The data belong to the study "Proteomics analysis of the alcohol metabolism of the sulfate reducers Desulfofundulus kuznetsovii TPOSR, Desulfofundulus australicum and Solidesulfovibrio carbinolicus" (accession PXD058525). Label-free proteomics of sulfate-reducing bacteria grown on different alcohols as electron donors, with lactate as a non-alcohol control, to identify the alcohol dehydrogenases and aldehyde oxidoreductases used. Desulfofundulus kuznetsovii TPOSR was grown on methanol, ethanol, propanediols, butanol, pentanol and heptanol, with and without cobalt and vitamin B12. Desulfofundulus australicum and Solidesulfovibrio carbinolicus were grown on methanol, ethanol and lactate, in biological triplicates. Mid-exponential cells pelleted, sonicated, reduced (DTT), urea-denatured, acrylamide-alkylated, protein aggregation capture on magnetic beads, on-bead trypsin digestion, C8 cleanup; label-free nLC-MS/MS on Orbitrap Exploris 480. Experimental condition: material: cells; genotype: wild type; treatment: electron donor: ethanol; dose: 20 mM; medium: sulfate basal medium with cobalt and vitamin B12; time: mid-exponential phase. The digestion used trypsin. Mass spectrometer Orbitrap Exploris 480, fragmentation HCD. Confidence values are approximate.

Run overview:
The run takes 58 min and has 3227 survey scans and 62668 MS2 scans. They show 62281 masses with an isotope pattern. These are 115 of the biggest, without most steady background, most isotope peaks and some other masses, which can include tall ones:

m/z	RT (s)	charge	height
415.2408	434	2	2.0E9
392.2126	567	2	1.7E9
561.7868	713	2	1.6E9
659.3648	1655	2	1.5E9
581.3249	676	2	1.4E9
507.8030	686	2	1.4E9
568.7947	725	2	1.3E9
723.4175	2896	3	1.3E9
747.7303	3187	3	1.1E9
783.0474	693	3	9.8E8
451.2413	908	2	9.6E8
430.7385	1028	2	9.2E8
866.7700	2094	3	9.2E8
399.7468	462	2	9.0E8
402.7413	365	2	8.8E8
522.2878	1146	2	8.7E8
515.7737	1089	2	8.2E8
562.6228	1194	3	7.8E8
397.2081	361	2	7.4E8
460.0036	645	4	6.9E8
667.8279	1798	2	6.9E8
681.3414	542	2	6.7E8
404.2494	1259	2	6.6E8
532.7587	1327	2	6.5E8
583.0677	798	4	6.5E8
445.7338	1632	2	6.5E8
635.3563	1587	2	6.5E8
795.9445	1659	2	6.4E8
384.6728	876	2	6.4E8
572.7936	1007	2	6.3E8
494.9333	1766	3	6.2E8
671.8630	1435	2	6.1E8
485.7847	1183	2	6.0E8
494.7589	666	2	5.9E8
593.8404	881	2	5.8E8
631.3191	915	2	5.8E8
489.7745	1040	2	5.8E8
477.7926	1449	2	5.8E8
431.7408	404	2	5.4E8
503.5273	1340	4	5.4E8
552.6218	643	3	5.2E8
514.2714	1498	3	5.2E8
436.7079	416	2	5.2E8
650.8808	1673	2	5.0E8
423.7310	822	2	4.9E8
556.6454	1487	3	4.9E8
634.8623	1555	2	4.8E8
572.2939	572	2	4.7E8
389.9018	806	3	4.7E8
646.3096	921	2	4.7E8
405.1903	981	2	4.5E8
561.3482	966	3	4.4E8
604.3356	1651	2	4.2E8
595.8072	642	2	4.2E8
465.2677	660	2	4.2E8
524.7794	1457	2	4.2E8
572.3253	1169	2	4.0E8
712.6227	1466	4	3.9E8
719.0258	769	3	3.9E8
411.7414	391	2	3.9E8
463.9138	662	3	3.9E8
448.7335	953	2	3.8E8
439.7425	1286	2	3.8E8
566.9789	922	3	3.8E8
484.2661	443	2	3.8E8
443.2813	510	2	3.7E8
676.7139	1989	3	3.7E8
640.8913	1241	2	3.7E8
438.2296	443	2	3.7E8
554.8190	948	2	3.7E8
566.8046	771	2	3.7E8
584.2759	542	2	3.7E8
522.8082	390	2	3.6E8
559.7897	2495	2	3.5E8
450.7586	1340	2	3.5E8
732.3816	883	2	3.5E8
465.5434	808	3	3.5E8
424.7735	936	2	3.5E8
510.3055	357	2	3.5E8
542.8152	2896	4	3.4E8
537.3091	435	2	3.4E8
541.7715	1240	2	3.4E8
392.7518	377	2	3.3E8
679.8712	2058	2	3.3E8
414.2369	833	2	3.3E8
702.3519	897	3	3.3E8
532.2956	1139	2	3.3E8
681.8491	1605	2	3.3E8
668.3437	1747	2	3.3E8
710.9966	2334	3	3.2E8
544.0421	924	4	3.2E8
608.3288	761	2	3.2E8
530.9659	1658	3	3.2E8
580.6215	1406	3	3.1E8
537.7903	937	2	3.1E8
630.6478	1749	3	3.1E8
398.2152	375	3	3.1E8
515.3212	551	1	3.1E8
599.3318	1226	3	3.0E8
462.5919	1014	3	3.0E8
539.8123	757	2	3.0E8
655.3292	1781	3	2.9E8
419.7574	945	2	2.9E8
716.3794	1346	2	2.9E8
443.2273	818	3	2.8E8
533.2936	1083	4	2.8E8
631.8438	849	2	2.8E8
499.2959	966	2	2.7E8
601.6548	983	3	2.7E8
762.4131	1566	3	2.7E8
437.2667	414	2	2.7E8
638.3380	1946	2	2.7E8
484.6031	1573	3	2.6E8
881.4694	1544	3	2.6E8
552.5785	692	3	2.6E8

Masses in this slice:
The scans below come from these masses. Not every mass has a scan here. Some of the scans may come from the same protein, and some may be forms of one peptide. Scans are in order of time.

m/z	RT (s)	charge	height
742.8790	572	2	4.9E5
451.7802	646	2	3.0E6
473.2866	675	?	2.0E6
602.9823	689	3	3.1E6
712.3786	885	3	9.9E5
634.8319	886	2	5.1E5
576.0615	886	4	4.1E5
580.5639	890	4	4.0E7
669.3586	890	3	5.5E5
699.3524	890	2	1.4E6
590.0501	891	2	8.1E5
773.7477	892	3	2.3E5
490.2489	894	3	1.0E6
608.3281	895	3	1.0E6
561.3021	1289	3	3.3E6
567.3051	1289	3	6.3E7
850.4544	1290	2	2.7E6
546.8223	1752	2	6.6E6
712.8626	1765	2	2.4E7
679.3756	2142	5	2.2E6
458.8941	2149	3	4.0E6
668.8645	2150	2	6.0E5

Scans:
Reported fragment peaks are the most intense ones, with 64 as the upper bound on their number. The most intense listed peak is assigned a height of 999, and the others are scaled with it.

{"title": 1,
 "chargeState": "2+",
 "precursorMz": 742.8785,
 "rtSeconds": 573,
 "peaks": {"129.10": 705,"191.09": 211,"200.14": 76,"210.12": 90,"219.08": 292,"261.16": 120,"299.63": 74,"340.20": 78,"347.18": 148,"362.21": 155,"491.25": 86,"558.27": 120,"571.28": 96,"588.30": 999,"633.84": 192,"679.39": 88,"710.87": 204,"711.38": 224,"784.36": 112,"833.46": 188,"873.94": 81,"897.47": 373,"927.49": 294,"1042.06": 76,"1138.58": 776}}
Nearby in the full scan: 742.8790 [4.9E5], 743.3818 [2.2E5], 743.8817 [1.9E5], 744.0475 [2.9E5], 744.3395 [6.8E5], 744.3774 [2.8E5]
Peaks accounted for: y1-H2O = 129.10 | a2 = 191.09 | b2 = 219.08 | y2 = 261.16 | b3 = 347.18 | y3 = 362.21 | y4 = 491.25 | b5 = 558.27 | y5-NH3 = 571.28 | y5 = 588.30 | y11^2+ = 633.84 | b7 = 784.36 | b8-CH4SO = 833.46 | b8 = 897.47 | y8 = 927.49 | y10 = 1138.58
Proposed peptides:
1) M[+15.9949]AKPNPEIPETNK	99%
Protein: Heterodisulfide reductase subunit A (C3Y92_17695, A0A4P6HU23, Solidesulfovibrio carbinolicus)

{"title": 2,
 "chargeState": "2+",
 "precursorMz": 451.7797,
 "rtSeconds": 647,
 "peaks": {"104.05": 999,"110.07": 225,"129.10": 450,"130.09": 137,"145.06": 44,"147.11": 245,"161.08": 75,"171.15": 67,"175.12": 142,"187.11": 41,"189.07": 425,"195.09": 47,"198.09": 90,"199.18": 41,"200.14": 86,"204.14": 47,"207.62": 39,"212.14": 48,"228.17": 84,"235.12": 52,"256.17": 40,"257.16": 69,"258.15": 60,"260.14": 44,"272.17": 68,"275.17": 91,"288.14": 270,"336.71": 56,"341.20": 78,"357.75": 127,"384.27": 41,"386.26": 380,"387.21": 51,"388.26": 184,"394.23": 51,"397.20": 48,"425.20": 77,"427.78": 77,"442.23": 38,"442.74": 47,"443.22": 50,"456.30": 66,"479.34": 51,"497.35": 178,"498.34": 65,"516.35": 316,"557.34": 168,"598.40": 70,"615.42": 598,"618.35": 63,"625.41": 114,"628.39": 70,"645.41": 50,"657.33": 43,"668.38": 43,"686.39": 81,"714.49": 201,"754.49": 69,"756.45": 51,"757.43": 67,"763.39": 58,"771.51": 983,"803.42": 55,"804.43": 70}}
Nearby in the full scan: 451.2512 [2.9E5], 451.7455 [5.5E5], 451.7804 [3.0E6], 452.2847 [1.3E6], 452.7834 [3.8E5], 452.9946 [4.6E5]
Peaks accounted for: M immonium = 104.05 | y1-H2O = 129.10 | y1-NH3 = 130.09 | y1 = 147.11 | a2 = 161.08 | b2 = 189.07 | VK internal = 228.17 | GVV internal = 256.17 | y2-H2O = 257.16 | y2-NH3 = 258.15 | a3 = 260.14 | y2 = 275.17 | b3 = 288.14 | y6^2+ = 357.75 | GVVK internal = 384.27 | y7^2+ = 386.26 | b4 = 387.21 | y3 = 388.26 | y4-H2O = 498.34 | y4 = 516.35 | y5 = 615.42 | b6 = 628.39 | y6 = 714.49 | y7-NH3 = 754.49 | b7 = 756.45 | y7 = 771.51
Proposed peptides:
1) MGVVKLQK	99%
Protein: Heterodisulfide reductase subunit A (C3Y92_17695, A0A4P6HU23, Solidesulfovibrio carbinolicus)

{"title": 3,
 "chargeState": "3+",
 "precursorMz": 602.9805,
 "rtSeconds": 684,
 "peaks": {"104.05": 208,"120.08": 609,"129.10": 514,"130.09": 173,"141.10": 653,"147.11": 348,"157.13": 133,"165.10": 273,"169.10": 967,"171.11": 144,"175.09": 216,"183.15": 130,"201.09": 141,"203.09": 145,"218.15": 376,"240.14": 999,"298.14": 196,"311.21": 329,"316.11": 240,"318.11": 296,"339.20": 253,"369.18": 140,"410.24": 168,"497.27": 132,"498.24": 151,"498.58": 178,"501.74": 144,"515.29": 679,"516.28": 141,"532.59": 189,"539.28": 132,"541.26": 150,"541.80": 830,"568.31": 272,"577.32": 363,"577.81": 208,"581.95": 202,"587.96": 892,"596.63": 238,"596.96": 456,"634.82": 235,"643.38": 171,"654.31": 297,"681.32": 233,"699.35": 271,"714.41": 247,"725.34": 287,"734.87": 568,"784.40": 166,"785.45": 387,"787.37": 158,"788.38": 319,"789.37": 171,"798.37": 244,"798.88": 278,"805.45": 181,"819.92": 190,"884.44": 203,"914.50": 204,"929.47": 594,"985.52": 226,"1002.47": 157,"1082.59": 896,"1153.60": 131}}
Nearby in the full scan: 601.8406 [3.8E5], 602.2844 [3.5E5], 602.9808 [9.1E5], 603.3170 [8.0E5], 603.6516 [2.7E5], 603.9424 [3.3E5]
Peaks accounted for: y1-H2O = 129.10 | y1-NH3 = 130.09 | a2 = 141.10 | y1 = 147.11 | b2 = 169.10 | AV internal = 171.11 | AE internal = 201.09 | y2 = 218.15 | b3 = 240.14 | PAE internal = 298.14 | a4 = 311.21 | AED internal = 316.11 | b4 = 339.20 | APAE internal = 369.18 | b5 = 410.24 | y5-H2O = 497.27 | y5 = 515.29 | b6 = 539.28 | y11^2+ = 541.80 | y12-H2O^2+ = 568.31 | y12^2+ = 577.32 | y13^2+ = 634.82 | y6 = 643.38 | b7 = 654.31 | y14^2+ = 699.35 | y7 = 714.41 | b8 = 725.34 | y15^2+ = 734.87 | y16^2+ = 784.40 | y8 = 785.45 | y17^2+ = 819.92 | y9 = 914.50 | y10 = 985.52 | y11 = 1082.59 | y12 = 1153.60
Proposed peptides:
1) PAAVAEDAPAEAAKPAEAK	99%
Protein: Heterodisulfide reductase subunit A (C3Y92_17695, A0A4P6HU23, Solidesulfovibrio carbinolicus)

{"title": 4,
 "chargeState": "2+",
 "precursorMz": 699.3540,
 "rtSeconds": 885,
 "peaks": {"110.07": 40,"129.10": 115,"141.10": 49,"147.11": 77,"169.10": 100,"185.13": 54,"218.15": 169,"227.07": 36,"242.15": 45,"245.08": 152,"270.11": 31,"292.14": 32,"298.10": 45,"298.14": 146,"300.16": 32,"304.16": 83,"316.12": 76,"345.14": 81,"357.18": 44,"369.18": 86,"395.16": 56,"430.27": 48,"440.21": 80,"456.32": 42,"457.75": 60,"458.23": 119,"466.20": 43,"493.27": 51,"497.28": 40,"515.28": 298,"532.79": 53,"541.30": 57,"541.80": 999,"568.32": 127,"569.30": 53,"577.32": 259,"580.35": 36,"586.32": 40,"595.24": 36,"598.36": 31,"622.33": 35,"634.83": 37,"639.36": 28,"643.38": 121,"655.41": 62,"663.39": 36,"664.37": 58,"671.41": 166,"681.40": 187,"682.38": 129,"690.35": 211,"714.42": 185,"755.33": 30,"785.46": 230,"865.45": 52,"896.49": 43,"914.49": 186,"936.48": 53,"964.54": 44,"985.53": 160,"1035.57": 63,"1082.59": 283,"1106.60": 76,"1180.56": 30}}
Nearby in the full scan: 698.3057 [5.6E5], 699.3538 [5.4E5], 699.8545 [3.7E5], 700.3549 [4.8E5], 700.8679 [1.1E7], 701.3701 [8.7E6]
Against scan 3, this peptide measures about 409.23 Da lighter. Recurring here: scan 3's y7, y8, y9, y10, y11, y11^2+, y12^2+ and y13^2+. Shifted by that mass: that scan's b7 to 245.08 (b2 here), b8 to 316.12 (b3 here).
Peaks accounted for: y1-H2O = 129.10 | AP-CO internal = 141.10 | y1 = 147.11 | AP internal = 169.10 | y2 = 218.15 | b2-H2O = 227.07 | b2 = 245.08 | b3-H2O = 298.10 | PAE internal = 298.14 | b3 = 316.12 | APAE internal = 369.18 | b4-H2O = 395.16 | PAEAA internal = 440.21 | y9^2+ = 457.75 | b5-H2O = 466.20 | y10^2+ = 493.27 | y5-H2O = 497.28 | y5 = 515.28 | y11-H2O^2+ = 532.79 | y11^2+ = 541.80 | y12-H2O^2+ = 568.32 | y12^2+ = 577.32 | b6-H2O = 595.24 | y13^2+ = 634.83 | y6 = 643.38 | p-H2O^2+ = 690.35 | y7 = 714.42 | b8 = 755.33 | y8 = 785.46 | y9-H2O = 896.49 | y9 = 914.49 | y10 = 985.53 | y11 = 1082.59 | b12 = 1180.56
Proposed peptides:
1) EDAPAEAAKPAEAK	99%
Protein: Heterodisulfide reductase subunit A (C3Y92_17695, A0A4P6HU23, Solidesulfovibrio carbinolicus)

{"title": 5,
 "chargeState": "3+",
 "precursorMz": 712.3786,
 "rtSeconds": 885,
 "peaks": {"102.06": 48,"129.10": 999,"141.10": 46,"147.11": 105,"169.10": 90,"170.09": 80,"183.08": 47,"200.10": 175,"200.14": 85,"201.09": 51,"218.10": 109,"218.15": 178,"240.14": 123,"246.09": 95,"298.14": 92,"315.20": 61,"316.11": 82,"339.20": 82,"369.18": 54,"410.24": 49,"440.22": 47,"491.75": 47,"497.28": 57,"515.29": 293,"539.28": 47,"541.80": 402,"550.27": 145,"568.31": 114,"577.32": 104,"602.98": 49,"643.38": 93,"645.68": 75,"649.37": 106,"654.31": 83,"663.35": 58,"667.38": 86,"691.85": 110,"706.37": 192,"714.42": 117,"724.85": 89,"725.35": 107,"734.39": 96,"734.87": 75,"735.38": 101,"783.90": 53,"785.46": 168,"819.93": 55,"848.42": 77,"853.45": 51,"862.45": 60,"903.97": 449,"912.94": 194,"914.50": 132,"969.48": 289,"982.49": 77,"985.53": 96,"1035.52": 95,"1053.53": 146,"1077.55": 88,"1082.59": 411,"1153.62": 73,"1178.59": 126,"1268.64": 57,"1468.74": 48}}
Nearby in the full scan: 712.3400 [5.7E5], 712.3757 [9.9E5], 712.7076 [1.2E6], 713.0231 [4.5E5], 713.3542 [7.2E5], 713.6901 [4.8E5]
Compared with scan 3, the neutral mass is about 328.19 Da heavier. The peaks in common include scan 3's y9, y10, y11, y11^2+, y12, y12^2+, y15^2+ and y17^2+. Shifted by that mass: that scan's b4 to 667.38 (b7 here), b7 to 982.49 (b10 here), b8 to 1053.53 (b11 here).
Peaks accounted for: a1 = 102.06 | y1-H2O = 129.10 | PA-CO internal = 141.10 | y1 = 147.11 | PA internal = 169.10 | b2-H2O = 183.08 | y2-H2O = 200.14 | b2 = 201.09 | y2 = 218.15 | b5-H2O^2+ = 240.14 | PAE internal = 298.14 | AED internal = 316.11 | PAAV internal = 339.20 | APAE internal = 369.18 | PAAVA internal = 410.24 | PAEAA internal = 440.22 | b10^2+ = 491.75 | b5 = 497.28 | y5 = 515.29 | PAAVAE internal = 539.28 | y11^2+ = 541.80 | b6 = 568.31 | y12^2+ = 577.32 | y19^3+ = 602.98 | y6 = 643.38 | y20^3+ = 645.68 | b7-H2O = 649.37 | b7 = 667.38 | p-H2O^3+ = 706.37 | y7 = 714.42 | y15^2+ = 734.87 | y15^2+ 13C = 735.38 | y8 = 785.46 | y17^2+ = 819.93 | y19^2+ = 903.97 | y9 = 914.50 | b10 = 982.49 | y10 = 985.53 | b11-H2O = 1035.52 | b11 = 1053.53 | y11 = 1082.59 | y12 = 1153.62 | y13 = 1268.64 | y15 = 1468.74
Proposed peptides:
1) EAKPAAVAEDAPAEAAKPAEAK	99%
Protein: Heterodisulfide reductase subunit A (C3Y92_17695, A0A4P6HU23, Solidesulfovibrio carbinolicus)

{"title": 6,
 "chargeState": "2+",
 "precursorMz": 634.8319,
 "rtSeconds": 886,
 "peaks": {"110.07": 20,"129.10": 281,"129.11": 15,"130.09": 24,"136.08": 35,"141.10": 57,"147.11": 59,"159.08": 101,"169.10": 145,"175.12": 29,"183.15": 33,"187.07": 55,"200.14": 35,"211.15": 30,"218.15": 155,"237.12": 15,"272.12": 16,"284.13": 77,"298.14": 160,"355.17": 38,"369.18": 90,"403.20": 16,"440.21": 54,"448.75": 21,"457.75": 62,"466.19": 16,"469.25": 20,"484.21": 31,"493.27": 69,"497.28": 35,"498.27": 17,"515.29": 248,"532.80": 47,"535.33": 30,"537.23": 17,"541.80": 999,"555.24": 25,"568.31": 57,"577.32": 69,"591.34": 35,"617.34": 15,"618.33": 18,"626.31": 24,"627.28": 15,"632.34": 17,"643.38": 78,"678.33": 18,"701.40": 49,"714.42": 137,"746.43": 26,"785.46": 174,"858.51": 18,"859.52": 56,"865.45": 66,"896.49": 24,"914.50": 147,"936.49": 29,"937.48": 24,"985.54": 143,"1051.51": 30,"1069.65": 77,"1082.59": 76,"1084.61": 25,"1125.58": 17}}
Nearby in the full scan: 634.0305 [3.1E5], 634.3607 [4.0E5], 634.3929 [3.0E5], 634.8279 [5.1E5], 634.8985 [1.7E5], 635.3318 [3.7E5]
Relative to scan 4, the neutral mass is about 129.04 Da lighter. The peaks in common include scan 4's y8, y9, y9^2+, y10, y10^2+, y11, y11^2+ and y12^2+. Moved by the same mass: that scan's b3 to 187.07 (b2 here), b12 to 1051.51 (b11 here).
Peaks accounted for: y1-H2O = 129.10 | y1-NH3 = 130.09 | AP-CO internal = 141.10 | y1 = 147.11 | a2 = 159.08 | AP internal = 169.10 | b2 = 187.07 | y2-H2O = 200.14 | y2 = 218.15 | AEA internal = 272.12 | b3 = 284.13 | PAE internal = 298.14 | b4 = 355.17 | b8-NH3^2+ = 369.18 | y9-H2O^2+ = 448.75 | y9^2+ = 457.75 | b5-H2O = 466.19 | b5 = 484.21 | y10^2+ = 493.27 | y5-H2O = 497.28 | y5 = 515.29 | y11-H2O^2+ = 532.80 | b6-H2O = 537.23 | y11^2+ = 541.80 | b6 = 555.24 | y12-H2O^2+ = 568.31 | y12^2+ = 577.32 | y6 = 643.38 | y7 = 714.42 | y8 = 785.46 | y9-H2O = 896.49 | y9 = 914.50 | y10 = 985.54 | b11 = 1051.51 | y11 = 1082.59
Proposed peptides:
1) DAPAEAAKPAEAK	99%
Protein: Heterodisulfide reductase subunit A (C3Y92_17695, A0A4P6HU23, Solidesulfovibrio carbinolicus)

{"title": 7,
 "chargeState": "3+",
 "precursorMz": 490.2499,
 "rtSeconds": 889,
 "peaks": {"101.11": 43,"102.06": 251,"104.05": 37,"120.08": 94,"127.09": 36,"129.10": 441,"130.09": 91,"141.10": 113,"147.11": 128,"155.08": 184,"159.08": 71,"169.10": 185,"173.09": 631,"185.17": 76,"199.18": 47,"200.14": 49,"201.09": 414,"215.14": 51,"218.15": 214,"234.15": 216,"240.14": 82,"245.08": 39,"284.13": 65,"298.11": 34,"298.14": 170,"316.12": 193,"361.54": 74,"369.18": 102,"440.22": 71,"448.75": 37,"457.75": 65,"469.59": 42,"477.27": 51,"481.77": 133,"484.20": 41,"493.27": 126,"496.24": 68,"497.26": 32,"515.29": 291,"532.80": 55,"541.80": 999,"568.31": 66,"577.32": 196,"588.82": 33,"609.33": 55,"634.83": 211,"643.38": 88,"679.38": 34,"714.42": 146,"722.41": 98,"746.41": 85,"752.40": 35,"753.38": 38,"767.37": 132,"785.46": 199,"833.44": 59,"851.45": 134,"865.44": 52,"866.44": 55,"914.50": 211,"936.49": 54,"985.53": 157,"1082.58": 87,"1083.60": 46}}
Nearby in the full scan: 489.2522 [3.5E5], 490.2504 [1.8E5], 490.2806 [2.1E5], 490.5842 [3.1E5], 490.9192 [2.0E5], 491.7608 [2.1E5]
Compared with scan 4, this peptide measures about 71.03 Da heavier. Shared peaks include scan 4's y9, y9^2+, y10, y10^2+, y11, y11^2+, y12^2+ and y13^2+. Shifted by that mass: that scan's b2 to 316.12 (b3 here).
Peaks accounted for: K immonium = 101.11 | E immonium = 102.06 | y1-H2O = 129.10 | y1-NH3 = 130.09 | AP-CO internal = 141.10 | y1 = 147.11 | AP internal = 169.10 | a2 = 173.09 | y2-H2O = 200.14 | b2 = 201.09 | y2 = 218.15 | APA internal = 240.14 | ED internal = 245.08 | DAP internal = 284.13 | b3-H2O = 298.11 | PAE internal = 298.14 | b3 = 316.12 | APAE internal = 369.18 | PAEAA internal = 440.22 | y9-H2O^2+ = 448.75 | y9^2+ = 457.75 | b5 = 484.20 | y10^2+ = 493.27 | y5 = 515.29 | y11-H2O^2+ = 532.80 | y11^2+ = 541.80 | y12-H2O^2+ = 568.31 | y12^2+ = 577.32 | y13^2+ = 634.83 | y6 = 643.38 | y7 = 714.42 | y8 = 785.46 | y9 = 914.50 | y10 = 985.53 | y11 = 1082.58
Proposed peptides:
1) AEDAPAEAAKPAEAK	99%
Protein: Heterodisulfide reductase subunit A (C3Y92_17695, A0A4P6HU23, Solidesulfovibrio carbinolicus)

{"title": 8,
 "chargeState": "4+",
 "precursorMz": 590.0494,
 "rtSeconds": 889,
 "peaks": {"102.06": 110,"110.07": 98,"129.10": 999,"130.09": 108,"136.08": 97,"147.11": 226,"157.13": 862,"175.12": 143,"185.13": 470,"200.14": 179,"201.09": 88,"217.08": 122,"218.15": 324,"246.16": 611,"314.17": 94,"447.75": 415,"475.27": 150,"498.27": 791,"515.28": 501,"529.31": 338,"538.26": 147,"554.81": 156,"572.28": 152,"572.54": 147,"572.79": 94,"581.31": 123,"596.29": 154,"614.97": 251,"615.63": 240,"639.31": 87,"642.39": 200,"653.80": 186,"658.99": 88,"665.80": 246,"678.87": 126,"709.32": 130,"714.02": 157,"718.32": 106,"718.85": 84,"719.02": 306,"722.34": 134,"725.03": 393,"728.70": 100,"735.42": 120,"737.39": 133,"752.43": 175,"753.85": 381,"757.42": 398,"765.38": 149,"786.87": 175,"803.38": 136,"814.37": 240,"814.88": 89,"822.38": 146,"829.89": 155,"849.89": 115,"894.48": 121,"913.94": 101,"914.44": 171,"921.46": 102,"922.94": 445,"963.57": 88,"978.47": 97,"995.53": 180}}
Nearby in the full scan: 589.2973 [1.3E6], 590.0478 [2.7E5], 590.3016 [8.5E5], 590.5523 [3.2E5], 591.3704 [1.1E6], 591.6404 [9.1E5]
Compared with scan 5, the neutral mass is about 222.05 Da heavier. Shared peaks include that scan's y1, y2 and y5.
Peaks accounted for: E immonium = 102.06 | y1-H2O = 129.10 | y1-NH3 = 130.09 | y1 = 147.11 | a2 = 157.13 | b2 = 185.13 | y2-H2O = 200.14 | EA internal = 201.09 | y2 = 218.15 | b3 = 314.17 | y5 = 515.28 | b19^3+ = 614.97 | y19^3+ = 615.63 | y13^2+ = 653.80 | y14-H2O^2+ = 709.32 | b22^3+ = 714.02 | y14^2+ = 718.32 | b15^2+ = 722.34 | y22^3+ = 725.03 | b8-NH3 = 735.42 | b8 = 752.43 | y15^2+ = 753.85 | b16^2+ = 786.87 | y16^2+ = 803.38 | b17^2+ = 822.38 | y17-H2O^2+ = 829.89 | y19-H2O^2+ = 913.94 | y19-NH3^2+ = 914.44 | y19^2+ = 922.94 | y20-NH3^2+ = 978.47
Proposed peptides:
1) ALEAKPAAVAEDAPAEAAKPAEAK with a calcium ion in place of two protons (+37.947 Da) (unlocalised)	90%
Protein: Heterodisulfide reductase subunit A (C3Y92_17695, A0A4P6HU23, Solidesulfovibrio carbinolicus)

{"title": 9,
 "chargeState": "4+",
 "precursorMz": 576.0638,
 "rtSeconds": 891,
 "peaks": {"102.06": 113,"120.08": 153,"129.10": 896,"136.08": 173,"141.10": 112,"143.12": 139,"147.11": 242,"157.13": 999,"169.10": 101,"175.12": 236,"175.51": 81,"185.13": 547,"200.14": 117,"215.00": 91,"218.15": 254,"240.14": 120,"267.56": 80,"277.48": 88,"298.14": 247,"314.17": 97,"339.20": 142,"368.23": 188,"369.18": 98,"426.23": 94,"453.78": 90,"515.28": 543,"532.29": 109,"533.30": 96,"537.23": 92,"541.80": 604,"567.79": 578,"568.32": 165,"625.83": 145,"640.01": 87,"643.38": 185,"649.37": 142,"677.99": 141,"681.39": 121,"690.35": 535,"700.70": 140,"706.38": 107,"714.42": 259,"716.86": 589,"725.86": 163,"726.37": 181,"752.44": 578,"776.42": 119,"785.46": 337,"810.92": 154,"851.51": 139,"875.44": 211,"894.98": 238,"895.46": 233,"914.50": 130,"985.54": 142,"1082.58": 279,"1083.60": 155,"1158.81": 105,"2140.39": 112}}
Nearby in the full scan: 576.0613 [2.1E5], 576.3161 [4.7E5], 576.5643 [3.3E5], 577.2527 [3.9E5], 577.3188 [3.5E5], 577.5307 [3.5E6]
Against scan 8, this peptide measures about 55.94 Da lighter. The peaks in common include that scan's b2, b3, b8, y1, y2 and y5. Shifted by that mass, divided by the ion's charge: that scan's y13^2+ to 625.83, y14^2+ to 690.35, y19^2+ to 894.98, y22^3+ to 706.38.
Peaks accounted for: E immonium = 102.06 | y1-H2O = 129.10 | PA-CO internal = 141.10 | y1 = 147.11 | a2 = 157.13 | PA internal = 169.10 | b2 = 185.13 | y2-H2O = 200.14 | y2 = 218.15 | PAA internal = 240.14 | PAE internal = 298.14 | b3 = 314.17 | PAAV internal = 339.20 | APAE internal = 369.18 | y5 = 515.28 | y11^2+ = 541.80 | y12-H2O^2+ = 568.32 | y13^2+ = 625.83 | y6 = 643.38 | b7 = 681.39 | y14^2+ = 690.35 | y22^3+ = 706.38 | y7 = 714.42 | y15-H2O^2+ = 716.86 | y15^2+ = 725.86 | y15^2+ 13C = 726.37 | b8 = 752.44 | y8 = 785.46 | y17^2+ = 810.92 | b9 = 851.51 | y19^2+ = 894.98 | y9 = 914.50 | y10 = 985.54 | y11 = 1082.58
Proposed peptides:
1) ALEAKPAAVAED[-18.0106]APAEAAKPAEAK	70%
Protein: Heterodisulfide reductase subunit A (C3Y92_17695, A0A4P6HU23, Solidesulfovibrio carbinolicus), if the peptide is right

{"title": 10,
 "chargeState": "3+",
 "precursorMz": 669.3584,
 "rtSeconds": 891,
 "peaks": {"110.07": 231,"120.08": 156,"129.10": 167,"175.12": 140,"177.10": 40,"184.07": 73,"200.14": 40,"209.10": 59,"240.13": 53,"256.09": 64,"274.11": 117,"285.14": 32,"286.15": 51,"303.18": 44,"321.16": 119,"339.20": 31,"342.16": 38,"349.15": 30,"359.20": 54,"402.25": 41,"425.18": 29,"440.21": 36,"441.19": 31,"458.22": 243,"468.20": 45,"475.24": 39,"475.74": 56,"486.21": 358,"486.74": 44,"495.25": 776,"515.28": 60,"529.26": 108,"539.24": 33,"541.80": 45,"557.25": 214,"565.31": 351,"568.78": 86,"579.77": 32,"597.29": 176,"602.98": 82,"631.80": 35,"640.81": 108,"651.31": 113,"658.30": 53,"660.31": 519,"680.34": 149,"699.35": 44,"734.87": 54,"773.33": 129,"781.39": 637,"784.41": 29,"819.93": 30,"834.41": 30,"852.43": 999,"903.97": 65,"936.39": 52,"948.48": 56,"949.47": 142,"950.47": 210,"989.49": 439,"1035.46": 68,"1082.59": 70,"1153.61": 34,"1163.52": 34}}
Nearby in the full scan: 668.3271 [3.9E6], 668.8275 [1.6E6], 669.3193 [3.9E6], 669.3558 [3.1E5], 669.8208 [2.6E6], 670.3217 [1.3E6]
Against scan 5, the neutral mass is about 129.06 Da lighter. Recurring here: that scan's y5, y11, y11^2+, y12, y15^2+, y17^2+, y19^2+ and y19^3+.
Peaks accounted for: y1-H2O = 129.10 | b2 = 200.14 | y5 = 515.28 | y11^2+ = 541.80 | y19^3+ = 602.98 | y14^2+ = 699.35 | y15^2+ = 734.87 | y16^2+ = 784.41 | y17^2+ = 819.93 | y19^2+ = 903.97 | y11 = 1082.59 | y12 = 1153.61
Proposed peptides:
1) AKPAAVAEDAPAEAAKPAEAK	70%
Protein: Heterodisulfide reductase subunit A (C3Y92_17695, A0A4P6HU23, Solidesulfovibrio carbinolicus), if the peptide is right

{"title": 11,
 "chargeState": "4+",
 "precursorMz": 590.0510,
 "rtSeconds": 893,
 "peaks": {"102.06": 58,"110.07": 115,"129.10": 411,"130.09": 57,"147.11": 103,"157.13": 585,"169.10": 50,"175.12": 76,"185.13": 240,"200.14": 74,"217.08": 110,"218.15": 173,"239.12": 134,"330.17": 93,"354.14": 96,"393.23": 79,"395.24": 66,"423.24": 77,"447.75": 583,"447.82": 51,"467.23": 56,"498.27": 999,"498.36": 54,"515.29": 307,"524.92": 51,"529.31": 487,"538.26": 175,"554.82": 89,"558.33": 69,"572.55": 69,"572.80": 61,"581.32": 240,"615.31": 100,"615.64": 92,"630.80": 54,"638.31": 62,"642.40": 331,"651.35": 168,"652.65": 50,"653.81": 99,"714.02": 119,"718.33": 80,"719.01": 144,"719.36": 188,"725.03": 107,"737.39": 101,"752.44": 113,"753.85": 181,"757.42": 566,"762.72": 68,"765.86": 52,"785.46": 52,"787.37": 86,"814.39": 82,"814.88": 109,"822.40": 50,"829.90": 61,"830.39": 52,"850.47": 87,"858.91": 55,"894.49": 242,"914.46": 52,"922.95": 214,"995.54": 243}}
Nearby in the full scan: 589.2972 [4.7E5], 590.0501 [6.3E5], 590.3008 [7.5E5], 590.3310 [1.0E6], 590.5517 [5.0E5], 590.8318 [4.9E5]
The same precursor as scan 8 and at about the same time. Recurring here: that scan's y2, y5, y13^2+, y14^2+, y15^2+, y19^2+, y19^3+ and y22^3+.
Peaks accounted for: E immonium = 102.06 | y1-H2O = 129.10 | y1-NH3 = 130.09 | y1 = 147.11 | a2 = 157.13 | b2 = 185.13 | y2-H2O = 200.14 | y2 = 218.15 | y3-NH3 = 330.17 | y8^2+ = 393.23 | y5-NH3 = 498.27 | y5 = 515.29 | y19^3+ = 615.64 | b13^2+ = 638.31 | y13^2+ = 653.81 | b22^3+ = 714.02 | y14^2+ = 718.33 | y22^3+ = 725.03 | b8 = 752.44 | y15^2+ = 753.85 | y23^3+ = 762.72 | y8 = 785.46 | b17^2+ = 822.40 | y17-H2O^2+ = 829.90 | y17-NH3^2+ = 830.39 | y19^2+ = 922.95
Proposed peptides:
1) ALEAKPAAVAEDAPAEAAKPAEAK and a calcium ion in place of two protons (+37.947 Da), position not fixed by the fragments	90%
Protein: Heterodisulfide reductase subunit A (C3Y92_17695, A0A4P6HU23, Solidesulfovibrio carbinolicus)

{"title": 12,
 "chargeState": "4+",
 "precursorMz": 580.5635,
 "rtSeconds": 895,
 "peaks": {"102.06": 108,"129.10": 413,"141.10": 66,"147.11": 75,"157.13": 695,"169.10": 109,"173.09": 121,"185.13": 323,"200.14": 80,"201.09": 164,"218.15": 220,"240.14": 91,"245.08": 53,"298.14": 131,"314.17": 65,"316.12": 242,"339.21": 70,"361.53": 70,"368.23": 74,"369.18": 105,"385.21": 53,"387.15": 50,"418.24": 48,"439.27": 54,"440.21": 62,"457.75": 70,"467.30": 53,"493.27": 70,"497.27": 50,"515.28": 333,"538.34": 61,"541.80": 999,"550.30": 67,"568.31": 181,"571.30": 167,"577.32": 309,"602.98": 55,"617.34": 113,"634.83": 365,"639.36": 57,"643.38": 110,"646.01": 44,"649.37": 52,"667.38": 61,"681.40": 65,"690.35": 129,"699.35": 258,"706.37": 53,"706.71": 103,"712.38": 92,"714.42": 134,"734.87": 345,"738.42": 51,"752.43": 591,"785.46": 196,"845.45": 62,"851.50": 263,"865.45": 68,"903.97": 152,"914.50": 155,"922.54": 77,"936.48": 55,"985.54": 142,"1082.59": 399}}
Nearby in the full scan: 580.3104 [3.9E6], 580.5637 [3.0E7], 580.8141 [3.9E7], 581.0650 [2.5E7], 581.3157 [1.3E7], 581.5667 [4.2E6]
Against scan 8, the neutral mass is about 37.94 Da lighter. Recurring here: scan 8's b2, b3, b8, y1, y2 and y5. Moved by the same mass, divided by the ion's charge: scan 8's y13^2+ to 634.83, y14^2+ to 699.35, y15^2+ to 734.87, y19^2+ to 903.97, y19^3+ to 602.98.
Peaks accounted for: E immonium = 102.06 | y1-H2O = 129.10 | PA-CO internal = 141.10 | y1 = 147.11 | a2 = 157.13 | PA internal = 169.10 | EA-CO internal = 173.09 | b2 = 185.13 | y2-H2O = 200.14 | EA internal = 201.09 | y2 = 218.15 | PAA internal = 240.14 | ED internal = 245.08 | PAE internal = 298.14 | b3 = 314.17 | AED internal = 316.12 | PAAV internal = 339.21 | y11^3+ = 361.53 | AKPA internal = 368.23 | APAE internal = 369.18 | b4 = 385.21 | AEDA internal = 387.15 | PAEAA internal = 440.21 | y9^2+ = 457.75 | y10^2+ = 493.27 | y5-H2O = 497.27 | y5 = 515.28 | y11^2+ = 541.80 | y12-H2O^2+ = 568.31 | y12^2+ = 577.32 | y19^3+ = 602.98 | y13^2+ = 634.83 | y6 = 643.38 | b7 = 681.40 | y14-H2O^2+ = 690.35 | y14^2+ = 699.35 | y22^3+ = 712.38 | y7 = 714.42 | y15^2+ = 734.87 | b8 = 752.43 | y8 = 785.46 | b9 = 851.50 | y19^2+ = 903.97 | y9 = 914.50 | b10 = 922.54 | y10 = 985.54 | y11 = 1082.59
Proposed peptides:
1) ALEAKPAAVAEDAPAEAAKPAEAK	99%
Protein: Heterodisulfide reductase subunit A (C3Y92_17695, A0A4P6HU23, Solidesulfovibrio carbinolicus)

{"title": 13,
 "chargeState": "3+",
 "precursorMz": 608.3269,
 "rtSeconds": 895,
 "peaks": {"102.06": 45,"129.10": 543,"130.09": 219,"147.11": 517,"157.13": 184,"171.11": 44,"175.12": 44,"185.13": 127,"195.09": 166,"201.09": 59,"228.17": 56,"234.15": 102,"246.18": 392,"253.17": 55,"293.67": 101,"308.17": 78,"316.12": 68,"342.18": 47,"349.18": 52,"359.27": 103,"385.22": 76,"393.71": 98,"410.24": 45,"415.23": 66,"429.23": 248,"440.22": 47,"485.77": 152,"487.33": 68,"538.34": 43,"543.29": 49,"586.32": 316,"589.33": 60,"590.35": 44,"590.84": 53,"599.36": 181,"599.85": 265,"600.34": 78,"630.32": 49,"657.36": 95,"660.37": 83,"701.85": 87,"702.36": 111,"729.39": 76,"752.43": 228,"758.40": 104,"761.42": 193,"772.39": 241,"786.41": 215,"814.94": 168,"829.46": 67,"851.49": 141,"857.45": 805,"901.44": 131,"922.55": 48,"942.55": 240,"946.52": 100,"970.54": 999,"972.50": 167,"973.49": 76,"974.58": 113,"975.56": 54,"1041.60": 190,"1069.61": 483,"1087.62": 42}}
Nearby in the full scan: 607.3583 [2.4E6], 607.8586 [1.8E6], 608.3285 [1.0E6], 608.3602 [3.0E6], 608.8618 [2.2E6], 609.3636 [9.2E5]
Relative to scan 12, the neutral mass is about 496.27 Da lighter. Recurring here: scan 12's b2, b8, b9, b10 and y1. Shifted by that mass, divided by the ion's charge: that scan's y11 to 586.32 (y6 here), y11^2+ to 293.67 (y6^2+ here).
Peaks accounted for: E immonium = 102.06 | y1-H2O = 129.10 | y1-NH3 = 130.09 | y1 = 147.11 | a2 = 157.13 | b2 = 185.13 | y6^2+ = 293.67 | AED internal = 316.12 | PAAVA internal = 410.24 | PAEAA internal = 440.22 | y6 = 586.32 | y7 = 657.36 | b8 = 752.43 | y8 = 772.39 | b9 = 851.49 | y9 = 901.44 | b10 = 922.55
Proposed peptides:
1) ALEAKPAAVAEDAPAEAAK	90%
Protein: Heterodisulfide reductase subunit A (C3Y92_17695, A0A4P6HU23, Solidesulfovibrio carbinolicus)

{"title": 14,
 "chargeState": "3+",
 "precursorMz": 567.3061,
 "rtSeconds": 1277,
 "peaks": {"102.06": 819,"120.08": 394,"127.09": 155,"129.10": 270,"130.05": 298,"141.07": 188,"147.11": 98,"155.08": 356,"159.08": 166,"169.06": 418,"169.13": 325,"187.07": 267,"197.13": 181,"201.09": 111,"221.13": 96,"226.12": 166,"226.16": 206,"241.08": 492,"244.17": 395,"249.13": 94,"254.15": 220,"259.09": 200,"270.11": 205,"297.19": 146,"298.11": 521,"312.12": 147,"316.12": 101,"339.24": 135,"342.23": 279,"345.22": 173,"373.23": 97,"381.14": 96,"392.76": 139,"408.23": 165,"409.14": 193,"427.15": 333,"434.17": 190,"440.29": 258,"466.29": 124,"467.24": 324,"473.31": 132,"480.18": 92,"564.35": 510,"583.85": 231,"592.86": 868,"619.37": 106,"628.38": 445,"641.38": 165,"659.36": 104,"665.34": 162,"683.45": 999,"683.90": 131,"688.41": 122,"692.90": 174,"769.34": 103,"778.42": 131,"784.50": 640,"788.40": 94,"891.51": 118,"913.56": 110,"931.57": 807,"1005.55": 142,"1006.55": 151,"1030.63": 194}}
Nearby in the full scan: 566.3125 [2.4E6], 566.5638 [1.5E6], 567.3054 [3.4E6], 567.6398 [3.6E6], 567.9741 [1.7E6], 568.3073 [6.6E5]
Peaks accounted for: a1 = 102.06 | F immonium = 120.08 | GP-CO internal = 127.09 | y1-H2O = 129.10 | y1 = 147.11 | GP internal = 155.08 | a2 = 159.08 | b2-H2O = 169.06 | PV-CO internal = 169.13 | b2 = 187.07 | PV internal = 197.13 | EA internal = 201.09 | FT-CO internal = 221.13 | AGP internal = 226.12 | y2-H2O = 226.16 | EE-H2O internal = 241.08 | y2 = 244.17 | FT internal = 249.13 | GPV internal = 254.15 | EE internal = 259.09 | b3-H2O = 298.11 | b3 = 316.12 | PIK internal = 339.24 | y6^2+ = 342.23 | y3 = 345.22 | y7^2+ = 392.76 | b4-H2O = 427.15 | TPIK internal = 440.29 | y8^2+ = 466.29 | y4 = 473.31 | y10^2+ = 564.35 | y11-H2O^2+ = 583.85 | y11^2+ = 592.86 | y12-H2O^2+ = 619.37 | y12^2+ = 628.38 | y6 = 683.45 | y13-H2O^2+ = 683.90 | y13^2+ = 692.90 | b8 = 769.34 | y7 = 784.50 | y8-H2O = 913.56 | y8 = 931.57 | y9 = 1030.63
Proposed peptides:
1) EGEEAGPVFTPIKTPK	99%
Protein: Heterodisulfide reductase subunit A (C3Y92_17695, A0A4P6HU23, Solidesulfovibrio carbinolicus)

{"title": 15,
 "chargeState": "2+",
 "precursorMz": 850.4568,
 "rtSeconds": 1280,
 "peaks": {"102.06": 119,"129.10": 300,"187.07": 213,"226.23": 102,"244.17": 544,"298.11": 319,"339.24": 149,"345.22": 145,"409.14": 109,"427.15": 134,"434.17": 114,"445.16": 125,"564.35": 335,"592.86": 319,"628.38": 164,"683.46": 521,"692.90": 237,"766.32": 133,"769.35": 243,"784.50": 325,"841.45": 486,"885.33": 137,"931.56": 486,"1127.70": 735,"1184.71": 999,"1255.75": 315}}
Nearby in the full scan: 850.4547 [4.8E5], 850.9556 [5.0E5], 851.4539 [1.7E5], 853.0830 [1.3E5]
The same neutral mass as scan 14, in a different charge state and at about the same time. The peaks in common include scan 14's y3, y6, y7, y8, y10^2+, y11^2+, y12^2+ and y13^2+.
Peaks accounted for: a1 = 102.06 | y1-H2O = 129.10 | b2 = 187.07 | y2 = 244.17 | b3-H2O = 298.11 | PIK internal = 339.24 | y3 = 345.22 | b4-H2O = 427.15 | b4 = 445.16 | y10^2+ = 564.35 | y11^2+ = 592.86 | y12^2+ = 628.38 | y6 = 683.46 | y13^2+ = 692.90 | b8 = 769.35 | y7 = 784.50 | p-H2O^2+ = 841.45 | y8 = 931.56 | y10 = 1127.70 | y11 = 1184.71 | y12 = 1255.75
Proposed peptides:
1) EGEEAGPVFTPIKTPK	99%
Protein: Heterodisulfide reductase subunit A (C3Y92_17695, A0A4P6HU23, Solidesulfovibrio carbinolicus)

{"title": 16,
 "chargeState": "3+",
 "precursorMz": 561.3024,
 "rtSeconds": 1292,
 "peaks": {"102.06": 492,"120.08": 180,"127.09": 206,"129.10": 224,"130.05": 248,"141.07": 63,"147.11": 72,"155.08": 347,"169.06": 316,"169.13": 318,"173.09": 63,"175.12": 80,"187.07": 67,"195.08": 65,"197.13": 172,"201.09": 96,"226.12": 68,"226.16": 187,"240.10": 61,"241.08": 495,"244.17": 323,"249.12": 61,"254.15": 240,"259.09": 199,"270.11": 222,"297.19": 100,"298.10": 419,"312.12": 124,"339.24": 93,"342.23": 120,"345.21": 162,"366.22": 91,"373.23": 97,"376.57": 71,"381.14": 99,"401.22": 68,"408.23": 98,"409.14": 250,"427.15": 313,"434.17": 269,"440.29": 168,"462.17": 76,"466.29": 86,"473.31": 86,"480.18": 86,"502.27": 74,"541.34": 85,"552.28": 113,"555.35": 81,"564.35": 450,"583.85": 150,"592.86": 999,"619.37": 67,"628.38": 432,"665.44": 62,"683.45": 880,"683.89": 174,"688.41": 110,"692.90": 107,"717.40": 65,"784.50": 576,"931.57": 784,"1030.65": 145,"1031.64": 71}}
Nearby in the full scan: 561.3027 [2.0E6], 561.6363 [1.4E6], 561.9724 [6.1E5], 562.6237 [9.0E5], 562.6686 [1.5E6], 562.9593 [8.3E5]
Against scan 14, this peptide measures about 18.01 Da lighter. Recurring here: scan 14's y6, y6^2+, y7, y8, y8^2+, y10^2+, y11^2+ and y12^2+. Moved by the same mass, divided by the ion's charge: that scan's y13^2+ to 683.89.
Peaks accounted for: a1 = 102.06 | F immonium = 120.08 | GP-CO internal = 127.09 | y1-H2O = 129.10 | y1 = 147.11 | GP internal = 155.08 | b2-H2O = 169.06 | PV-CO internal = 169.13 | b2 = 187.07 | PV internal = 197.13 | AGP internal = 226.12 | y2-H2O = 226.16 | E[-18.0106]AG internal = 240.10 | EE[-18.0106] internal = 241.08 | y2 = 244.17 | FT internal = 249.12 | GPV internal = 254.15 | b3-H2O = 298.10 | EE[-18.0106]A internal = 312.12 | PIK internal = 339.24 | y6^2+ = 342.23 | y3 = 345.21 | GPVF internal = 401.22 | b4-H2O = 409.14 | b4 = 427.15 | TPIK internal = 440.29 | y8^2+ = 466.29 | y4 = 473.31 | b5-H2O = 480.18 | y10-H2O^2+ = 555.35 | y10^2+ = 564.35 | y11-H2O^2+ = 583.85 | y11^2+ = 592.86 | y12-H2O^2+ = 619.37 | y12^2+ = 628.38 | y6-H2O = 665.44 | y6 = 683.45 | y13^2+ = 683.89 | y7 = 784.50 | y8 = 931.57
Proposed peptides:
1) EGEE[-18.0106]AGPVFTPIKTPK	60%
2) EGE[-18.0106]EAGPVFTPIKTPK	25%
Too few site-determining ions to place the modification firmly.
Protein: Heterodisulfide reductase subunit A (C3Y92_17695, A0A4P6HU23, Solidesulfovibrio carbinolicus)

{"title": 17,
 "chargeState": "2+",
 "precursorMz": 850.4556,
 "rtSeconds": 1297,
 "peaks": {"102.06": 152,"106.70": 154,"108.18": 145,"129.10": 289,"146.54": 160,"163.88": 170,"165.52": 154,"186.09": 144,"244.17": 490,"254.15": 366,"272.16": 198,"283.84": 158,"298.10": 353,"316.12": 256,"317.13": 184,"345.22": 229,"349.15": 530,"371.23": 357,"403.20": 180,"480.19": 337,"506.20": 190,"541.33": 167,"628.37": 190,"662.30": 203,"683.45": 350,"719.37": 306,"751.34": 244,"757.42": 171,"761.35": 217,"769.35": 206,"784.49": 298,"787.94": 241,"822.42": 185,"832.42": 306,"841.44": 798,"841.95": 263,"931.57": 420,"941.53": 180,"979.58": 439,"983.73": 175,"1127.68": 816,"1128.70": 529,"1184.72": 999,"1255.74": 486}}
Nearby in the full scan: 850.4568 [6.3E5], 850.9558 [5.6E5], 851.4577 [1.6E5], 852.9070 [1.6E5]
The same neutral mass as scan 14, in a different charge state and at about the same time. Recurring here: that scan's b3, b8, y2, y3, y6, y7, y8 and y12^2+.
Peaks accounted for: a1 = 102.06 | y1-H2O = 129.10 | y2 = 244.17 | GPV internal = 254.15 | b3-H2O = 298.10 | b3 = 316.12 | y3 = 345.22 | y12^2+ = 628.37 | y6 = 683.45 | y14^2+ = 757.42 | b8 = 769.35 | y7 = 784.49 | p-H2O^2+ = 841.44 | y8 = 931.57 | y10 = 1127.68 | y11 = 1184.72 | y12 = 1255.74
Proposed peptides:
1) EGEEAGPVFTPIKTPK	99%
Protein: Heterodisulfide reductase subunit A (C3Y92_17695, A0A4P6HU23, Solidesulfovibrio carbinolicus)

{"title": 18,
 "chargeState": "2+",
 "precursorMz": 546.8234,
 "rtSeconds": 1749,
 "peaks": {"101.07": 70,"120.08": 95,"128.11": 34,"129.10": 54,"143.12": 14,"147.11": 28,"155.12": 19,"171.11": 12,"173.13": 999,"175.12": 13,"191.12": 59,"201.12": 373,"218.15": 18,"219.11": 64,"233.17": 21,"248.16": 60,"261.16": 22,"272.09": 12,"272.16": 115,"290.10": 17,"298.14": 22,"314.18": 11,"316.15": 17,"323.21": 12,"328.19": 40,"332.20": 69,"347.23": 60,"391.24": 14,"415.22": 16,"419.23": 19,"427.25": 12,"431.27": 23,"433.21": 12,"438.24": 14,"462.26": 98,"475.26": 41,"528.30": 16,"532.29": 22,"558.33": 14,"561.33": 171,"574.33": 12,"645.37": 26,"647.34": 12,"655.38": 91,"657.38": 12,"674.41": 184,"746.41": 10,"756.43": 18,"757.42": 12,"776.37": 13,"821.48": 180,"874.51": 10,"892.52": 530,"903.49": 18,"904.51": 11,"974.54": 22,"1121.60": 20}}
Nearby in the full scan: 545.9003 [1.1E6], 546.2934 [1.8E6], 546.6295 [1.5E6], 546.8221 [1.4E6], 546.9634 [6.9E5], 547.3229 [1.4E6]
Peaks accounted for: F immonium = 120.08 | y1-H2O = 129.10 | VA-CO internal = 143.12 | y1 = 147.11 | VA internal = 171.11 | a2 = 173.13 | AF-CO internal = 191.12 | b2 = 201.12 | AF internal = 219.11 | FI-CO internal = 233.17 | y2 = 248.16 | FI internal = 261.16 | b3 = 272.16 | VDV internal = 314.18 | IVD internal = 328.19 | AFI internal = 332.20 | y3 = 347.23 | a4 = 391.24 | VDVT internal = 415.22 | b4 = 419.23 | IVDV internal = 427.25 | VAFI internal = 431.27 | y4 = 462.26 | FIVD internal = 475.26 | y5 = 561.33 | y6-NH3 = 657.38 | y6 = 674.41 | b7 = 746.41 | y7 = 821.48 | y8-H2O = 874.51 | y8 = 892.52
Proposed peptides:
1) TVAFIVDVTK	99%
Protein: Heterodisulfide reductase subunit A (C3Y92_17695, A0A4P6HU23, Solidesulfovibrio carbinolicus)
Looks chimeric with: LSDSLFAFTPPKDAK [z=3] - y2 = 218.15 | b3 = 316.15 | y5 = 558.33 | y6 = 655.38 | y7 = 756.43 | y8 = 903.49 | y9 = 974.54 | y10 = 1121.60

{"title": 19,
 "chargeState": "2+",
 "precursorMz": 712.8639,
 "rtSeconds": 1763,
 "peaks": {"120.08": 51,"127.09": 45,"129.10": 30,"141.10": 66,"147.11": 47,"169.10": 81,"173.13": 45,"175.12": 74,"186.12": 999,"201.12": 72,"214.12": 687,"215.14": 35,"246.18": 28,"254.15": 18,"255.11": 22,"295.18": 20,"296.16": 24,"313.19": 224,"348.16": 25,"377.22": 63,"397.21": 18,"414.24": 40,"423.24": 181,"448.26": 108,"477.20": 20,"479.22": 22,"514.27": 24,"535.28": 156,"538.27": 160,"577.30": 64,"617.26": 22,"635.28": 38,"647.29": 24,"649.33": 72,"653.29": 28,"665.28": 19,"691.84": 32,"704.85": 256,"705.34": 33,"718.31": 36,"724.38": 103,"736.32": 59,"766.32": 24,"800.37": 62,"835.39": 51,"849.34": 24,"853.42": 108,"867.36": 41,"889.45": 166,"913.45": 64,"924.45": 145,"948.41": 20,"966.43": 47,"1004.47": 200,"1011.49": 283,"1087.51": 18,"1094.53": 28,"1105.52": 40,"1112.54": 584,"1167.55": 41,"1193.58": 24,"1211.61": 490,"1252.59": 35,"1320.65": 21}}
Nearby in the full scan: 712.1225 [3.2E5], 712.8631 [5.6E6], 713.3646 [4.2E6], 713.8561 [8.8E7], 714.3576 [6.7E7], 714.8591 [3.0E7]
Peaks accounted for: F immonium = 120.08 | y1-H2O = 129.10 | y1 = 147.11 | VT-CO internal = 173.13 | a2 = 186.12 | VT internal = 201.12 | b2 = 214.12 | y2 = 246.18 | b3-H2O = 295.18 | b3-NH3 = 296.16 | b3 = 313.19 | AEF internal = 348.16 | y3 = 377.22 | b4-NH3 = 397.21 | b4 = 414.24 | y4 = 448.26 | AEFE internal = 477.20 | y5 = 577.30 | y6 = 724.38 | y7 = 853.42 | y8 = 924.45 | y9 = 1011.49 | y10-H2O = 1094.53 | y10 = 1112.54 | y11 = 1211.61
Proposed peptides:
1) NVVTSAEFEAMVK	99%
Protein: Heterodisulfide reductase subunit A (C3Y92_17695, A0A4P6HU23, Solidesulfovibrio carbinolicus)
Looks chimeric with: EIDRLFDDTFR [z=2] - y1 = 175.12 | y3 = 423.24 | b4 = 514.27 | y4 = 538.27 | y5 = 653.29 | y6 = 800.37 | b7 = 889.45 | y7 = 913.45 | b8 = 1004.47 | b9 = 1105.52 | b10 = 1252.59

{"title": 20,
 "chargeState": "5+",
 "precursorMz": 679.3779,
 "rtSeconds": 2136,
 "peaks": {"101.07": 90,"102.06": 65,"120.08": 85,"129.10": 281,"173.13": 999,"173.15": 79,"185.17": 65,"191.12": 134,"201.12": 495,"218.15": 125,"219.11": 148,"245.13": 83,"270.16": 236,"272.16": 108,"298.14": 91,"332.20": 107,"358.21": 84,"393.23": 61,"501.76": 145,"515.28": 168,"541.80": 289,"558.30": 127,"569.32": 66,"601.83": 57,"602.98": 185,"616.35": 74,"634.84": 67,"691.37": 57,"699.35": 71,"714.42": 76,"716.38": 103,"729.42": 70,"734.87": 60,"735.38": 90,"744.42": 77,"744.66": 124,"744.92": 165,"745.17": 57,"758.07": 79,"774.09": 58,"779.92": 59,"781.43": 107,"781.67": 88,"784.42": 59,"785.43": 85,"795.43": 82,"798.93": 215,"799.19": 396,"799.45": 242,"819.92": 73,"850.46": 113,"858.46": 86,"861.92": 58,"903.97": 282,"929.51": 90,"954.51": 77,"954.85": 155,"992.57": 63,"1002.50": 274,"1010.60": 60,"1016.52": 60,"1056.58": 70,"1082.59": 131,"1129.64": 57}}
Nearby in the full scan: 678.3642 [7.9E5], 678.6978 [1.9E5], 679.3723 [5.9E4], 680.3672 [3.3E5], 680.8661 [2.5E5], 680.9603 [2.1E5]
Compared with scan 12, this peptide measures about 1073.63 Da heavier. Recurring here: that scan's y7, y11, y11^2+, y13^2+, y14^2+, y15^2+, y19^2+ and y19^3+.
Peaks accounted for: E immonium = 102.06 | F immonium = 120.08 | y1-H2O = 129.10 | a2 = 173.13 | AF-CO internal = 191.12 | b2 = 201.12 | y2 = 218.15 | AF internal = 219.11 | b3 = 272.16 | PAE internal = 298.14 | AFI internal = 332.20 | y8^2+ = 393.23 | y5 = 515.28 | y11^2+ = 541.80 | y19^3+ = 602.98 | y13^2+ = 634.84 | y14^2+ = 699.35 | y7 = 714.42 | y15^2+ = 734.87 | b15-NH3^2+ = 785.43 | y17^2+ = 819.92 | y19^2+ = 903.97 | y29^3+ = 954.51 | y29^3+ 13C = 954.85 | y11 = 1082.59
Proposed peptides:
1) TVAFIVDVTKALEAKPAAVAEDAPAEAAKPAEAK	90%
Protein: Heterodisulfide reductase subunit A (C3Y92_17695, A0A4P6HU23, Solidesulfovibrio carbinolicus)

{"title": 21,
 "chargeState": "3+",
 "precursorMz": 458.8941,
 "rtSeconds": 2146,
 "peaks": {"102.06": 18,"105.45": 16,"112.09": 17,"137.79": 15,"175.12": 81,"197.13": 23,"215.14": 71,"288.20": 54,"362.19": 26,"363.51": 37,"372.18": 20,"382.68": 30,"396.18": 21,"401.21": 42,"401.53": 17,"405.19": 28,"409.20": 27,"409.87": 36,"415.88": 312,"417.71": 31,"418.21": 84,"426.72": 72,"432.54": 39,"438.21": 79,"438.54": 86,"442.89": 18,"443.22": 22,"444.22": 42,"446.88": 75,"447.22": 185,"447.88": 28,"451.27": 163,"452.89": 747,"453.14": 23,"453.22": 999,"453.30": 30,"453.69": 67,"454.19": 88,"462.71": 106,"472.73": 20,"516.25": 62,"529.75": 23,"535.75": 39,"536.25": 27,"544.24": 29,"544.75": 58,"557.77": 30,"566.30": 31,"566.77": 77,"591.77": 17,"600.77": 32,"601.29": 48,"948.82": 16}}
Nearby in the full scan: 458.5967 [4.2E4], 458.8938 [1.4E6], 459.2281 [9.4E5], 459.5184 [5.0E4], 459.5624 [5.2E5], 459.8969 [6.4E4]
Peaks accounted for: a1 = 102.06 | R-NH3 immonium = 112.09 | y1 = 175.12 | a2 = 215.14 | y2 = 288.20 | y10^3+ = 415.88 | y3 = 451.27 | p-H2O^3+ = 452.89 | p-NH3^3+ = 453.22 | y7^2+ = 472.73 | y8^2+ = 516.25 | y9-H2O^2+ = 557.77 | y9^2+ = 566.77
Proposed peptides:
1) ELTSLVQDYLR and a calcium ion in place of two protons (+37.947 Da), position not fixed by the fragments	40%
Protein: Heterodisulfide reductase subunit A (C3Y92_17695, A0A4P6HU23, Solidesulfovibrio carbinolicus), if the peptide is right

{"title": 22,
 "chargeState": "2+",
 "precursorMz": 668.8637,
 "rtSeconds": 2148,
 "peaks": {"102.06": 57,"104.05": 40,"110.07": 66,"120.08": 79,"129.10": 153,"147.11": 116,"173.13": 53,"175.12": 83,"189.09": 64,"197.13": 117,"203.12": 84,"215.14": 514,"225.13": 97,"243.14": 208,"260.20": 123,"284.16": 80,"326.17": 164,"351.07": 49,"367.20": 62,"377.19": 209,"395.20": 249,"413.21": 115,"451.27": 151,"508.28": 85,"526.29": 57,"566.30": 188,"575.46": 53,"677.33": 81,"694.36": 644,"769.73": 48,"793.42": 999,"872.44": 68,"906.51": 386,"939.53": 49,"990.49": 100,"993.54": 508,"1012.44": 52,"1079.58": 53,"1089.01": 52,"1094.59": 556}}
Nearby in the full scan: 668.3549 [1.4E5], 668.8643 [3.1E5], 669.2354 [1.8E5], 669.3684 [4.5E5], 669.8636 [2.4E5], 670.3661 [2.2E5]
Peaks accounted for: a1 = 102.06 | y1 = 175.12 | TS internal = 189.09 | a2 = 215.14 | b2-H2O = 225.13 | b2 = 243.14 | b3-H2O = 326.17 | b4-H2O = 413.21 | y3 = 451.27 | b5-H2O = 526.29 | y4 = 566.30 | y5-NH3 = 677.33 | y5 = 694.36 | y6 = 793.42 | y7 = 906.51 | y8 = 993.54 | y9 = 1094.59
Proposed peptides:
1) ELTSLVQDYLR	99%
Protein: Heterodisulfide reductase subunit A (C3Y92_17695, A0A4P6HU23, Solidesulfovibrio carbinolicus)

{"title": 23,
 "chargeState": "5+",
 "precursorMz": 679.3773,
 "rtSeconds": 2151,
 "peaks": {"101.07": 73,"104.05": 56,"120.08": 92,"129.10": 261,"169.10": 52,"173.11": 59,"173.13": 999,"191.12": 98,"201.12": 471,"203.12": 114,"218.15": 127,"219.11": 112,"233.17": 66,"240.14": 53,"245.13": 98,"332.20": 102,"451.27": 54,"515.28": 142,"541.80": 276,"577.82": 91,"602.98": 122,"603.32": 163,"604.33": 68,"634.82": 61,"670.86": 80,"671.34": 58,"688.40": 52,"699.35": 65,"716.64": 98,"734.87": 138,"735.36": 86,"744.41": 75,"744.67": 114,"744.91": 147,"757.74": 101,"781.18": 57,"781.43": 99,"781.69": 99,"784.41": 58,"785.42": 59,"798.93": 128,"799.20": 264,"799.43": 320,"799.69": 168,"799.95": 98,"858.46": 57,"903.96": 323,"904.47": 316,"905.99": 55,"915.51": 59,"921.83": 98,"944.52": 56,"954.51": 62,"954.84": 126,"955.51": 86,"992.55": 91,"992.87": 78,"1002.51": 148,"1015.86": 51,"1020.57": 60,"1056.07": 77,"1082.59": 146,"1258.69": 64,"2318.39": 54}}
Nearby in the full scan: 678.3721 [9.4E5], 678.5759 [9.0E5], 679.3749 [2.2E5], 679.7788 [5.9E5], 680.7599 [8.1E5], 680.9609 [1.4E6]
Same precursor as scan 20 and at about the same time. Recurring here: that scan's y11, y11^2+, y13^2+, y14^2+, y15^2+, y19^2+, y19^3+ and y29^3+.
Peaks accounted for: F immonium = 120.08 | y1-H2O = 129.10 | a2 = 173.13 | b2 = 201.12 | y2 = 218.15 | PAA internal = 240.14 | AFI internal = 332.20 | y5 = 515.28 | y11^2+ = 541.80 | y19^3+ = 602.98 | y19^3+ 13C = 603.32 | y13^2+ = 634.82 | y14^2+ = 699.35 | y15^2+ = 734.87 | y16^2+ = 784.41 | y19^2+ = 903.96 | y29^3+ = 954.51 | y29^3+ 13C = 954.84 | b30^3+ = 992.55 | y11 = 1082.59
Proposed peptides:
1) TVAFIVDVTKALEAKPAAVAEDAPAEAAKPAEAK	90%
Protein: Heterodisulfide reductase subunit A (C3Y92_17695, A0A4P6HU23, Solidesulfovibrio carbinolicus)

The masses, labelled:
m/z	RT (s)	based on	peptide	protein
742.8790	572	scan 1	M[+15.9949]AKPNPEIPETNK	Heterodisulfide reductase subunit A (A0A4P6HU23)
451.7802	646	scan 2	MGVVKLQK	Heterodisulfide reductase subunit A (A0A4P6HU23)
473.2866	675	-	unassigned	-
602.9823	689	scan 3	PAAVAEDAPAEAAKPAEAK	Heterodisulfide reductase subunit A (A0A4P6HU23)
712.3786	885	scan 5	EAKPAAVAEDAPAEAAKPAEAK	Heterodisulfide reductase subunit A (A0A4P6HU23)
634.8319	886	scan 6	DAPAEAAKPAEAK	Heterodisulfide reductase subunit A (A0A4P6HU23)
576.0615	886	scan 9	ALEAKPAAVAED[-18.0106]APAEAAKPAEAK (uncertain)	Heterodisulfide reductase subunit A (A0A4P6HU23), if the peptide is right
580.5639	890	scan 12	ALEAKPAAVAEDAPAEAAKPAEAK	Heterodisulfide reductase subunit A (A0A4P6HU23)
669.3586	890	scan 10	AKPAAVAEDAPAEAAKPAEAK (uncertain)	Heterodisulfide reductase subunit A (A0A4P6HU23), if the peptide is right
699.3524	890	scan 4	EDAPAEAAKPAEAK	Heterodisulfide reductase subunit A (A0A4P6HU23)
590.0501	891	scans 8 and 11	ALEAKPAAVAEDAPAEAAKPAEAK with a calcium ion in place of two protons (+37.947 Da) (unlocalised)	Heterodisulfide reductase subunit A (A0A4P6HU23)
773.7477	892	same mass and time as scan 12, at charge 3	ALEAKPAAVAEDAPAEAAKPAEAK	Heterodisulfide reductase subunit A (A0A4P6HU23)
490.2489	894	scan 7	AEDAPAEAAKPAEAK	Heterodisulfide reductase subunit A (A0A4P6HU23)
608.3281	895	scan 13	ALEAKPAAVAEDAPAEAAK	Heterodisulfide reductase subunit A (A0A4P6HU23)
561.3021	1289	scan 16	EGEE[-18.0106]AGPVFTPIKTPK (site uncertain)	Heterodisulfide reductase subunit A (A0A4P6HU23)
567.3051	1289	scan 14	EGEEAGPVFTPIKTPK	Heterodisulfide reductase subunit A (A0A4P6HU23)
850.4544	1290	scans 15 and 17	EGEEAGPVFTPIKTPK	Heterodisulfide reductase subunit A (A0A4P6HU23)
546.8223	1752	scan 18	TVAFIVDVTK	Heterodisulfide reductase subunit A (A0A4P6HU23)
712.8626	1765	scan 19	NVVTSAEFEAMVK	Heterodisulfide reductase subunit A (A0A4P6HU23)
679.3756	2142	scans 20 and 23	TVAFIVDVTKALEAKPAAVAEDAPAEAAKPAEAK	Heterodisulfide reductase subunit A (A0A4P6HU23)
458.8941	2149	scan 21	ELTSLVQDYLR with a calcium ion in place of two protons (+37.947 Da); the site is not settled (only a guess)	Heterodisulfide reductase subunit A (A0A4P6HU23), if the peptide is right
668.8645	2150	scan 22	ELTSLVQDYLR	Heterodisulfide reductase subunit A (A0A4P6HU23)

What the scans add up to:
- Scans 1, 2, 3, 4, 5, 6, 7, 8, 11, 12, 13, 14, 15, 16, 17, 18, 19, 20, 22 and 23: 14 peptides of Heterodisulfide reductase subunit A (C3Y92_17695, A0A4P6HU23, Solidesulfovibrio carbinolicus). These scans cover residues 117-148, 280-292 and 307-356 of its 763 residues. Scans 9, 10 and 21 may belong here too.